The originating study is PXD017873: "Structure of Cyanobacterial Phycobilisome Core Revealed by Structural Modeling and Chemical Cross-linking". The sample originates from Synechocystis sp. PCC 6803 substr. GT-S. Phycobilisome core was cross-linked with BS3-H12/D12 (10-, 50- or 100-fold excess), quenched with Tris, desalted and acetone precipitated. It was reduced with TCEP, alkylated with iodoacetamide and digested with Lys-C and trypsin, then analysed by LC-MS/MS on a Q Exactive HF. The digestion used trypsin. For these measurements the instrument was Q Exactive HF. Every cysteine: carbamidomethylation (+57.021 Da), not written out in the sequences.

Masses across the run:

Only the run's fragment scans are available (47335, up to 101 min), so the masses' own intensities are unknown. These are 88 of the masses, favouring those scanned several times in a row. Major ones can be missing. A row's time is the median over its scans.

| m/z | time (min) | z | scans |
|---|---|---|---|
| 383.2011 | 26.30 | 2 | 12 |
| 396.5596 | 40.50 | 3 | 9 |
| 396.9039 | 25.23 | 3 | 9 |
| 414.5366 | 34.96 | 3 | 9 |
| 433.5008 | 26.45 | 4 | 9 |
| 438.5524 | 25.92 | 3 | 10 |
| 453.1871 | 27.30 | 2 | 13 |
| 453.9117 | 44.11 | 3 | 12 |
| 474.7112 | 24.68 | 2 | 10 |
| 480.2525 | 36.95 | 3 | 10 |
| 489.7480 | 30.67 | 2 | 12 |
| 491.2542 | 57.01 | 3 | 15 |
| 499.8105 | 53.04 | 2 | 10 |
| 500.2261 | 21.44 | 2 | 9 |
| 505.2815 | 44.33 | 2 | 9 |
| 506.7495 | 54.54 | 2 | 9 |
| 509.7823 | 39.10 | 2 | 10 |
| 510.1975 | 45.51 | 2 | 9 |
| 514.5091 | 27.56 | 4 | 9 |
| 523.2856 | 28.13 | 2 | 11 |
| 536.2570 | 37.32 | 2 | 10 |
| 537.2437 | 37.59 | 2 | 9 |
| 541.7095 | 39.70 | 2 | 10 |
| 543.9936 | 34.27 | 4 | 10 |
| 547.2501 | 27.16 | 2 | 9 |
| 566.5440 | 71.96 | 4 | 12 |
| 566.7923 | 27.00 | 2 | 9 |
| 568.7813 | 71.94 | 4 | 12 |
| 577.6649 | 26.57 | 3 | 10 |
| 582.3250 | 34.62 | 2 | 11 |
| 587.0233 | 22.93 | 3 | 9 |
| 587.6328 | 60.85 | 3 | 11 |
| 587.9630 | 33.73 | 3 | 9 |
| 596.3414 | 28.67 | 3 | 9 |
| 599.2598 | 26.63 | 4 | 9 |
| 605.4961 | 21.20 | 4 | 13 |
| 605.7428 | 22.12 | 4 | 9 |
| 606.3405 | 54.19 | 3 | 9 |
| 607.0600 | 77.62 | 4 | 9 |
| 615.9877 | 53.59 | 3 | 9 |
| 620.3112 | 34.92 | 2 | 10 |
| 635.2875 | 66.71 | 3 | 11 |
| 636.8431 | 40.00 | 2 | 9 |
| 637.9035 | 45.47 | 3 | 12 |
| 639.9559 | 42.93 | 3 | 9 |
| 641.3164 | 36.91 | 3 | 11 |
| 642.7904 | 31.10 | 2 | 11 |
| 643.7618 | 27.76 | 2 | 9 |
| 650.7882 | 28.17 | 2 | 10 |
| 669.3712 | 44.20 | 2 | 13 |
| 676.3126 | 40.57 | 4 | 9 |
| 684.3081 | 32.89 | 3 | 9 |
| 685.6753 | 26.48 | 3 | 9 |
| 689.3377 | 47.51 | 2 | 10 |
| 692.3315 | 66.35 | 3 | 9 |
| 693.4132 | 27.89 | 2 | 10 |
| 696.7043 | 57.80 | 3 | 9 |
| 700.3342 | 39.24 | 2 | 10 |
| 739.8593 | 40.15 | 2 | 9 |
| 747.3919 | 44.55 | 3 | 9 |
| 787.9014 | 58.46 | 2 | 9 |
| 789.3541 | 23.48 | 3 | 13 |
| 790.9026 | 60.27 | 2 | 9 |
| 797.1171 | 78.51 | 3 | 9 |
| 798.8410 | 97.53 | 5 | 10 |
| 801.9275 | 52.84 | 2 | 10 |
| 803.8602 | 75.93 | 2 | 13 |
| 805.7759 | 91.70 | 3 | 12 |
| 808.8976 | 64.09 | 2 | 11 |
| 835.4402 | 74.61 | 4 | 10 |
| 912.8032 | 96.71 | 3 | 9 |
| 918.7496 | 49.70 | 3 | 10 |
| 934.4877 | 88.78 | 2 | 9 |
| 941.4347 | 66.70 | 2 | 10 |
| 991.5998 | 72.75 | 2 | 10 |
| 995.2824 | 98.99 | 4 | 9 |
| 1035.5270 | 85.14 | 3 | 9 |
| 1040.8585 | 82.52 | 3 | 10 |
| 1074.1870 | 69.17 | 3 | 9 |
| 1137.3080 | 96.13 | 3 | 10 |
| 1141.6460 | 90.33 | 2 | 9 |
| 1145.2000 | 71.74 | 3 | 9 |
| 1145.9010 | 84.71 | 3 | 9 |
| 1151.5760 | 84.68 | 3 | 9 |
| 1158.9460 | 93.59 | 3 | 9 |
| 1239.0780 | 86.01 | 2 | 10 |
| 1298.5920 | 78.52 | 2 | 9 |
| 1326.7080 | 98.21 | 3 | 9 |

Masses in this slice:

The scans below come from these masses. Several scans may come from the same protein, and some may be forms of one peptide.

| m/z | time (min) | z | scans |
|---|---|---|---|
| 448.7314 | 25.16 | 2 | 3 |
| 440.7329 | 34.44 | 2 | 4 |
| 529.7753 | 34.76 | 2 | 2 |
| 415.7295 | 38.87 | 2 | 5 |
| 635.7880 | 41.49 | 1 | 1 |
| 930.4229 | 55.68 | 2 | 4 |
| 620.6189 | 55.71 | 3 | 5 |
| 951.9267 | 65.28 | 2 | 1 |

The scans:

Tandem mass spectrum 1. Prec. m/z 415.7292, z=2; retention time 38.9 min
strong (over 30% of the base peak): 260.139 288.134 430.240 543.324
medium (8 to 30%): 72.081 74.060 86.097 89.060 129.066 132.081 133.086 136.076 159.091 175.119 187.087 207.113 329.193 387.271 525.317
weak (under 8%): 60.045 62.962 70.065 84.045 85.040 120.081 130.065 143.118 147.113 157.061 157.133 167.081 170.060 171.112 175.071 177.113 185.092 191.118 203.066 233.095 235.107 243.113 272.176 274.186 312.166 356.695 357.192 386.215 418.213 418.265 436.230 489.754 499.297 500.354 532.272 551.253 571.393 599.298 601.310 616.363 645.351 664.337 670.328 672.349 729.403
Ion assignments: 175.12 (y(1) +R); 329.19 (y(3) +PG); 430.24 (y(4) +T); 543.32 (y(5) +L); 729.40 (y(6) +W); 288.13 (b(2) +TW); 312.17 (y(3)-NH3); 207.11 (y(4)-NH3^2); 525.32 (y(5)-H2O); 356.70 (y(6)-NH3^2); 74.06 (a(1)); 260.14 (a(2)); 70.07 (imm P); 86.10 (imm L/I); 159.09 (imm W)
Putative peptide: TWLTPGR - 99%
Protein: Slr1855 protein (slr1855, P73606)

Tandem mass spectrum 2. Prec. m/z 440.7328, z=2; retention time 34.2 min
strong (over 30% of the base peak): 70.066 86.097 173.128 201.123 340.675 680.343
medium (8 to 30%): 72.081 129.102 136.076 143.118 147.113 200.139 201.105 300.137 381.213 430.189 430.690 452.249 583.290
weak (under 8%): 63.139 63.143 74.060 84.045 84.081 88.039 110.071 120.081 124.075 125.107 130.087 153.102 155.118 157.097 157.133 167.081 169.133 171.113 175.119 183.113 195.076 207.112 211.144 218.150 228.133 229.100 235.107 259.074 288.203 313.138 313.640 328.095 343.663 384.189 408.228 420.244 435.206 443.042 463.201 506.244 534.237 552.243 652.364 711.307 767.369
Ion assignments: 147.11 (y(1) +K); 218.15 (y(2) +A); 381.21 (y(3) +Y); 452.25 (y(4) +A); 583.29 (y(5) +M); 680.34 (y(6) +P); 340.68 (y(6)^2); 767.37 (y(7) +S); 384.19 (y(7)^2); 201.12 (b(2) +LS); 129.10 (y(1)-H2O); 130.09 (y(1)-NH3); 200.14 (y(2)-H2O); 183.11 (b(2)-H2O); 173.13 (a(2)); 201.11 (internal PM-CO); 207.11 (internal AY-CO); 229.10 (internal PM); 235.11 (internal AY); 300.14 (internal PMA); 463.20 (internal PMAY); 534.24 (internal PMAYA); 70.07 (imm P); 84.08 (imm K-NH3); 86.10 (imm L/I); 136.08 (imm Y)
Putative peptide: LSPMAYAK - 99%
Protein: Slr1855 protein (slr1855, P73606)

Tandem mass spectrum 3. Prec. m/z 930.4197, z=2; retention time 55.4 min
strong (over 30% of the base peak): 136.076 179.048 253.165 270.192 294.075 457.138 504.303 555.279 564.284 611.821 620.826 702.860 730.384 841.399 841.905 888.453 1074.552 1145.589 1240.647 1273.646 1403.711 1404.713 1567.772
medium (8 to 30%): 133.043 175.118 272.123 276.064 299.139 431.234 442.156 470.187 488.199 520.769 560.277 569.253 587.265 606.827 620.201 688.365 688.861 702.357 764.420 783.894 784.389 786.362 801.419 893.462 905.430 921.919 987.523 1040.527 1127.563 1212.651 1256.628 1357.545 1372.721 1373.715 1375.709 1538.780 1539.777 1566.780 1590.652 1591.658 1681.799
Ion assignments: 179.05 (y(1) +C); 294.08 (y(2) +D); 457.14 (y(3) +Y); 620.20 (y(4) +Y); 1590.65 (y(12)); 270.19 (b(2) +LR); 504.30 (b(4) +PH); 764.42 (b(6) +PY); 893.46 (b(7) +E); 1040.53 (b(8) +F); 520.77 (b(8)^2); 1127.56 (b(9) +S); 564.28 (b(9)^2); 1240.65 (b(10) +L); 620.83 (b(10)^2); 1403.71 (b(11) +Y); 702.36 (b(11)^2); 1566.78 (b(12) +Y); 783.89 (b(12)^2); 1681.80 (b(13) +D); 841.40 (b(13)^2); 276.06 (y(2)-H2O); 253.17 (b(2)-NH3); 555.28 (b(9)-H2O^2); 611.82 (b(10)-H2O^2); 1212.65 (a(10)); 1375.71 (a(11)); 1538.78 (a(12)); 921.92 (precursor-NH3^2); 133.04 (imm C(cam)); 136.08 (imm Y); 702.86 (b(11)^2+i); 784.39 (b(12)^2+i); 841.91 (b(13)^2+i); 1404.71 (b(11)+i); 1539.78 (a(12)+i); 1567.77 (b(12)+i); 1591.66 (y(12)+i)
Putative peptide: LRPHPYEFSLYYDC - 90%
Protein: Glutamine synthetase (glnA, P77961)
Likely interfering peptide: GDVSEVQASVSAGIEAANR [z=2] - 175.12 (y(1)); 272.12 (b(3)); 431.23 (y(4)); 488.20 (b(5)); 560.28 (y(5)); 587.27 (b(6)); 730.38 (y(7)); 786.36 (b(8)); 801.42 (y(8)); 888.45 (y(9)); 987.52 (y(10)); 1074.55 (y(11)); 1145.59 (y(12)); 1273.65 (y(13)); 1372.72 (y(14))

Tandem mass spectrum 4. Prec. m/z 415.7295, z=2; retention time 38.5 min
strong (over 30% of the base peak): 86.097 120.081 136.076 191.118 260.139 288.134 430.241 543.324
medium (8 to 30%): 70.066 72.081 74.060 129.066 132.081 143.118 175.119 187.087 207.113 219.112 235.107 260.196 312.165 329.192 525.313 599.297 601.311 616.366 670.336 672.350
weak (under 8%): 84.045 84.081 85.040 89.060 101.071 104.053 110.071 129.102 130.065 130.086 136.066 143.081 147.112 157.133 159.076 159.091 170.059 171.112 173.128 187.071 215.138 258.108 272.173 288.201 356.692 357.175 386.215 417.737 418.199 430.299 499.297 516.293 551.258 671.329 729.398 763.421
The same precursor as scan 1 and at about the same time. Shared peaks include that scan's b(2), y(1), y(3), y(4), y(5) and y(6).
Ion assignments: 175.12 (y(1) +R); 329.19 (y(3) +PG); 430.24 (y(4) +T); 543.32 (y(5) +L); 729.40 (y(6) +W); 288.13 (b(2) +TW); 312.17 (y(3)-NH3); 207.11 (y(4)-NH3^2); 525.31 (y(5)-H2O); 356.69 (y(6)-NH3^2); 74.06 (a(1)); 260.14 (a(2)); 215.14 (internal LT); 70.07 (imm P); 86.10 (imm L/I); 159.09 (imm W)
Putative peptide: TWLTPGR - 99%
Protein: Slr1855 protein (slr1855, P73606)

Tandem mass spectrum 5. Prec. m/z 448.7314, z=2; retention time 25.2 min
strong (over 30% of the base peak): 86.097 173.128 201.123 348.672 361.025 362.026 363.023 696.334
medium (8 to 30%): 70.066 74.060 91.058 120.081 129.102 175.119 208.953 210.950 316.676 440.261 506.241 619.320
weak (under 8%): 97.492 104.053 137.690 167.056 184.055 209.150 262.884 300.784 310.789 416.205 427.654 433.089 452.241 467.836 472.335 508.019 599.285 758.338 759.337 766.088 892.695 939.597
Against scan 2, this peptide measures about 16.00 Da heavier. Recurring here: that scan's b(2). Moved by the same mass, divided by the ion's charge: scan 2's y(5) to 599.29, y(6) to 696.33, y(6)^2 to 348.67.
Ion assignments: 599.29 (y(5)); 696.33 (y(6) +P); 348.67 (y(6)^2); 201.12 (b(2) +LS); 129.10 (y(1)-H2O); 316.68 (y(6)-CH4SO^2); 173.13 (a(2)); 70.07 (imm P); 86.10 (imm L/I); 104.05 (imm M)
Putative peptide: LSPM[+15.9949]AYAK - 75%
Protein: Slr1855 protein (slr1855, P73606), if the peptide is right

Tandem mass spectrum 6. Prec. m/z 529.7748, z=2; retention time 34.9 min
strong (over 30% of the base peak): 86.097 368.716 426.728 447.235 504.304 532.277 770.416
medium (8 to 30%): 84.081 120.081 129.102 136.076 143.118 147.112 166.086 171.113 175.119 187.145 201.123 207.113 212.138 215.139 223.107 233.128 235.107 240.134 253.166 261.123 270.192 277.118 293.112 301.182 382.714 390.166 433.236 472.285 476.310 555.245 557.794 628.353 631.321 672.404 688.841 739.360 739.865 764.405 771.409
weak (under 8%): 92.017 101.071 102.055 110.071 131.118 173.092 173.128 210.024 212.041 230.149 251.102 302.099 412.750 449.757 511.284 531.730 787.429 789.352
Against scan 3, this peptide measures about 801.29 Da lighter. Recurring here: scan 3's b(2) and b(4). Shifted by that mass: that scan's y(12) to 789.35 (y(6) here).
Ion assignments: 166.09 (y(1) +F); 555.25 (y(4) +PYE); 789.35 (y(6) +PH); 270.19 (b(2) +LR); 504.30 (b(4) +PH); 301.18 (b(5)^2 +P); 382.71 (b(6)^2 +Y); 447.24 (b(7)^2 +E); 277.12 (y(2)-H2O); 253.17 (b(2)-NH3); 476.31 (a(4)); 390.17 (internal PYE); 86.10 (imm L/I); 102.06 (imm E); 110.07 (imm H); 120.08 (imm F); 136.08 (imm Y)
Putative peptide: LRPHPYEF - 95%
Protein: Glutamine synthetase (glnA, P77961)

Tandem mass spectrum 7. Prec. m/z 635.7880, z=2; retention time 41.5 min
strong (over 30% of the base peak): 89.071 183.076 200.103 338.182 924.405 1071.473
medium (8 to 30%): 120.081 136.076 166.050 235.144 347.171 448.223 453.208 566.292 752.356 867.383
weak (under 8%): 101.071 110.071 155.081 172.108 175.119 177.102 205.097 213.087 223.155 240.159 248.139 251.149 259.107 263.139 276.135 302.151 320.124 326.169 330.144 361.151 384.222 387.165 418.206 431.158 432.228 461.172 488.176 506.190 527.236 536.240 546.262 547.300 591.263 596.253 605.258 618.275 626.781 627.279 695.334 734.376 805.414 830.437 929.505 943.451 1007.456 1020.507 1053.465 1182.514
Ion assignments: 175.12 (y(1) +R); 338.18 (y(2) +Y); 453.21 (y(3) +D); 566.29 (y(4) +I); 695.33 (y(5) +E); 752.36 (y(6) +G); 867.38 (y(7) +D); 924.41 (y(8) +G); 1071.47 (y(9) +F); 536.24 (y(9)^2); 200.10 (b(2) +AQ); 347.17 (b(3) +F); 1053.47 (y(9)-H2O); 527.24 (y(9)-H2O^2); 1182.51 (y(10)-NH3); 591.26 (y(10)-H2O^2); 183.08 (b(2)-NH3); 330.14 (b(3)-NH3); 387.17 (b(4)-NH3); 172.11 (a(2)); 626.78 (precursor-H2O^2); 627.28 (precursor-NH3^2); 177.10 (internal FG-CO); 205.10 (internal FG); 248.14 (internal QF-CO); 276.14 (internal QF); 320.12 (internal FGD); 101.07 (imm Q); 120.08 (imm F); 136.08 (imm Y)
Putative peptide: AQFGDGEIDYR - 99%
Protein: Slr1855 protein (slr1855, P73606)

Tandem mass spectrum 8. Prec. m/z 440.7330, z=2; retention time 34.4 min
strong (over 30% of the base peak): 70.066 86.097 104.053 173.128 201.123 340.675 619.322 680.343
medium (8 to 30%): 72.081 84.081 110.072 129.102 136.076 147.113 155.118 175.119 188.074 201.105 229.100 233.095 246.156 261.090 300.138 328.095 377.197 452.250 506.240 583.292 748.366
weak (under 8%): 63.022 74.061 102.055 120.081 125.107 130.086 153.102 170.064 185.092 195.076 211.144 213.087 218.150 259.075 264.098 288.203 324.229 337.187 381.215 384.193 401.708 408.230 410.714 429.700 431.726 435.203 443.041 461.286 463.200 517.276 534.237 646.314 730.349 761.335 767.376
Same precursor as scan 2 and at about the same time. The peaks in common include that scan's y(2), y(3), y(4), y(5), y(6), y(6)^2, y(7) and y(7)^2.
Ion assignments: 147.11 (y(1) +K); 218.15 (y(2) +A); 381.22 (y(3) +Y); 452.25 (y(4) +A); 583.29 (y(5) +M); 680.34 (y(6) +P); 340.68 (y(6)^2); 767.38 (y(7) +S); 384.19 (y(7)^2); 201.12 (b(2) +LS); 129.10 (y(1)-H2O); 130.09 (y(1)-NH3); 173.13 (a(2)); 431.73 (precursor-H2O^2); 185.09 (internal SP); 201.11 (internal PM-CO); 229.10 (internal PM); 300.14 (internal PMA); 463.20 (internal PMAY); 534.24 (internal PMAYA); 70.07 (imm P); 84.08 (imm K-NH3); 86.10 (imm L/I); 104.05 (imm M); 136.08 (imm Y)
Putative peptide: LSPMAYAK - 99%
Protein: Slr1855 protein (slr1855, P73606)

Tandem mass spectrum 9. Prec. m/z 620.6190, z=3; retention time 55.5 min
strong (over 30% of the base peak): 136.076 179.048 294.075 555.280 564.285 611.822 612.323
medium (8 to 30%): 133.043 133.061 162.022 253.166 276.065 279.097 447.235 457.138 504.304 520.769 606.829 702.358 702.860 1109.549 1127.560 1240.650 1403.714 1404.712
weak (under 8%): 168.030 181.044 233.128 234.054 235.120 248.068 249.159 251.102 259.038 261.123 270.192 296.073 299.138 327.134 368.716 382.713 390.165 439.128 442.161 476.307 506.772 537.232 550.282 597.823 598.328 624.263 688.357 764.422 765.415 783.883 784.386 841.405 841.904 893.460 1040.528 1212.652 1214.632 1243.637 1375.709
The same neutral mass as scan 3, at another charge and at about the same time. Recurring here: scan 3's b(10), b(11), b(11)^2, b(12)^2, b(13)^2, y(1), y(2) and y(3).
Ion assignments: 179.05 (y(1) +C); 294.08 (y(2) +D); 457.14 (y(3) +Y); 270.19 (b(2) +LR); 504.30 (b(4) +PH); 764.42 (b(6) +PY); 382.71 (b(6)^2); 893.46 (b(7) +E); 447.24 (b(7)^2); 1040.53 (b(8) +F); 520.77 (b(8)^2); 1127.56 (b(9) +S); 564.29 (b(9)^2); 1240.65 (b(10) +L); 1403.71 (b(11) +Y); 702.36 (b(11)^2); 783.88 (b(12)^2 +Y); 841.41 (b(13)^2 +D); 276.07 (y(2)-H2O); 439.13 (y(3)-H2O); 253.17 (b(2)-NH3); 1109.55 (b(9)-H2O); 555.28 (b(9)-H2O^2); 611.82 (b(10)-H2O^2); 476.31 (a(4)); 1212.65 (a(10)); 1375.71 (a(11)); 233.13 (internal PY-CO); 235.12 (internal PH); 251.10 (internal YD-CO); 261.12 (internal PY); 279.10 (internal YD); 299.14 (internal YY-CO); 327.13 (internal YY); 390.17 (internal PYE); 442.16 (internal YYD); 537.23 (internal PYEF); 624.26 (internal PYEFS); 133.04 (imm C(cam)); 136.08 (imm Y); 612.32 (b(10)-H2O^2+i); 702.86 (b(11)^2+i); 784.39 (b(12)^2+i); 841.90 (b(13)^2+i); 1404.71 (b(11)+i)
Putative peptide: LRPHPYEFSLYYDC - 99%
Protein: Glutamine synthetase (glnA, P77961)

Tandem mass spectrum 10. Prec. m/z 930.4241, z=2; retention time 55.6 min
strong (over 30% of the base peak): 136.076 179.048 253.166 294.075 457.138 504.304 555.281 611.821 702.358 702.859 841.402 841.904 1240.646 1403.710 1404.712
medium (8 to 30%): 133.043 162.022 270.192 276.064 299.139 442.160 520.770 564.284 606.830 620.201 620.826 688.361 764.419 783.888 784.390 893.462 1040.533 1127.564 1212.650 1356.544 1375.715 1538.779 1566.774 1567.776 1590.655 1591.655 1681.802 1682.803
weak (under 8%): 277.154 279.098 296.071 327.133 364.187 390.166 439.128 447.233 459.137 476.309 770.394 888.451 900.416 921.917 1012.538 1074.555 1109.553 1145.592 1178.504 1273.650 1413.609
Same neutral mass as scan 9, in a different charge state and at about the same time. Shared peaks include that scan's b(10), b(11), b(11)^2, b(12)^2, b(13)^2, y(1), y(2) and y(3).
Ion assignments: 179.05 (y(1) +C); 294.08 (y(2) +D); 457.14 (y(3) +Y); 620.20 (y(4) +Y); 1356.54 (y(10)); 1590.66 (y(12) +PH); 270.19 (b(2) +LR); 504.30 (b(4) +PH); 764.42 (b(6) +PY); 893.46 (b(7) +E); 447.23 (b(7)^2); 1040.53 (b(8) +F); 520.77 (b(8)^2); 1127.56 (b(9) +S); 564.28 (b(9)^2); 1240.65 (b(10) +L); 620.83 (b(10)^2); 1403.71 (b(11) +Y); 702.36 (b(11)^2); 1566.77 (b(12) +Y); 783.89 (b(12)^2); 1681.80 (b(13) +D); 841.40 (b(13)^2); 276.06 (y(2)-H2O); 439.13 (y(3)-H2O); 253.17 (b(2)-NH3); 1109.55 (b(9)-H2O); 555.28 (b(9)-H2O^2); 611.82 (b(10)-H2O^2); 476.31 (a(4)); 1012.54 (a(8)); 1212.65 (a(10)); 1375.72 (a(11)); 1538.78 (a(12)); 921.92 (precursor-NH3^2); 277.15 (internal LY); 279.10 (internal YD); 299.14 (internal YY-CO); 327.13 (internal YY); 364.19 (internal SLY); 390.17 (internal PYE); 442.16 (internal YYD); 133.04 (imm C(cam)); 136.08 (imm Y); 702.86 (b(11)^2+i); 784.39 (b(12)^2+i); 841.90 (b(13)^2+i); 1404.71 (b(11)+i); 1567.78 (b(12)+i); 1591.66 (y(12)+i); 1682.80 (b(13)+i)
Putative peptide: LRPHPYEFSLYYDC - 99%
Protein: Glutamine synthetase (glnA, P77961)
Likely interfering peptide: GDVSEVQASVSAGIEAANR [z=2] - 888.45 (y(9)); 1074.56 (y(11)); 1145.59 (y(12)); 1273.65 (y(13))

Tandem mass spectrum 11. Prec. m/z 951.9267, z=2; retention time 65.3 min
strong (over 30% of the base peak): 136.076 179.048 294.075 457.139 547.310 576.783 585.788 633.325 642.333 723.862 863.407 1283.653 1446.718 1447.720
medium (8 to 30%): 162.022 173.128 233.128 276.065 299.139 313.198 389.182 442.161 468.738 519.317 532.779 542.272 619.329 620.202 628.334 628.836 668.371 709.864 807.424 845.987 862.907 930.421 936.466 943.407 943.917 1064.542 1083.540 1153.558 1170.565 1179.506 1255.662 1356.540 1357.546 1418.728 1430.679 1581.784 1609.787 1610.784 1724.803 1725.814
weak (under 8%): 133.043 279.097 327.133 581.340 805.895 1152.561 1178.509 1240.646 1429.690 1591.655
Against scan 9, the neutral mass is about 43.00 Da heavier. Shared peaks include that scan's y(1), y(2) and y(3). Moved by the same mass, divided by the ion's charge: scan 9's b(2) to 313.20, b(4) to 547.31, b(6) to 807.42, b(7) to 936.47, b(7)^2 to 468.74.
Ion assignments: 179.05 (y(1) +C); 294.08 (y(2) +D); 457.14 (y(3) +Y); 620.20 (y(4) +Y); 1356.54 (y(10)); 313.20 (b(2) +[+43.0058]-LR); 547.31 (b(4) +PH); 807.42 (b(6) +PY); 936.47 (b(7) +E); 468.74 (b(7)^2); 1083.54 (b(8) +F); 542.27 (b(8)^2); 1170.57 (b(9) +S); 585.79 (b(9)^2); 1283.65 (b(10) +L); 642.33 (b(10)^2); 1446.72 (b(11) +Y); 723.86 (b(11)^2); 1609.79 (b(12) +Y); 1724.80 (b(13) +D); 862.91 (b(13)^2); 276.07 (y(2)-H2O); 1152.56 (b(9)-H2O); 576.78 (b(9)-H2O^2); 633.33 (b(10)-H2O^2); 1429.69 (b(11)-NH3); 519.32 (a(4)); 1255.66 (a(10)); 1418.73 (a(11)); 1581.78 (a(12)); 943.41 (precursor-NH3^2); 279.10 (internal YD); 299.14 (internal YY-CO); 327.13 (internal YY); 442.16 (internal YYD); 133.04 (imm C(cam)); 136.08 (imm Y); 863.41 (b(13)^2+i); 943.92 (precursor-NH3^2+i); 1153.56 (b(9)-H2O+i); 1357.55 (y(10)+i); 1447.72 (b(11)+i); 1610.78 (b(12)+i); 1725.81 (b(13)+i)
Putative peptide: [+43.0058]-LRPHPYEFSLYYDC - 70%
Protein: Glutamine synthetase (glnA, P77961), if the peptide is right

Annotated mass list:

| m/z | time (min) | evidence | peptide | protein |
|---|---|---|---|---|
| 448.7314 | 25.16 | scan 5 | LSPM[+15.9949]AYAK (uncertain) | Slr1855 protein (P73606), if the peptide is right |
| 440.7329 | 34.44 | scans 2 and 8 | LSPMAYAK | Slr1855 protein (P73606) |
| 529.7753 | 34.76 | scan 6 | LRPHPYEF | glnA |
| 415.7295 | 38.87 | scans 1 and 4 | TWLTPGR | Slr1855 protein (P73606) |
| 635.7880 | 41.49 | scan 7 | AQFGDGEIDYR | Slr1855 protein (P73606) |
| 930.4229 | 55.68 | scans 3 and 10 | LRPHPYEFSLYYDC | glnA |
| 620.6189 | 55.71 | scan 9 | LRPHPYEFSLYYDC | glnA |
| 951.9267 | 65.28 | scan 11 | [+43.0058]-LRPHPYEFSLYYDC (uncertain) | glnA, if the peptide is right |

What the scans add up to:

- Scans 1, 2, 4, 7 and 8: 3 peptides of Slr1855 protein (slr1855, P73606). These scans cover residues 41-48, 66-72 and 124-134 of its 607 residues. Scan 5 may belong here too.
- Scans 3, 6, 9 and 10: 2 peptides of Glutamine synthetase (glnA, P77961). These scans cover residues 460-473 of its 473 residues. Scan 11 may belong here too.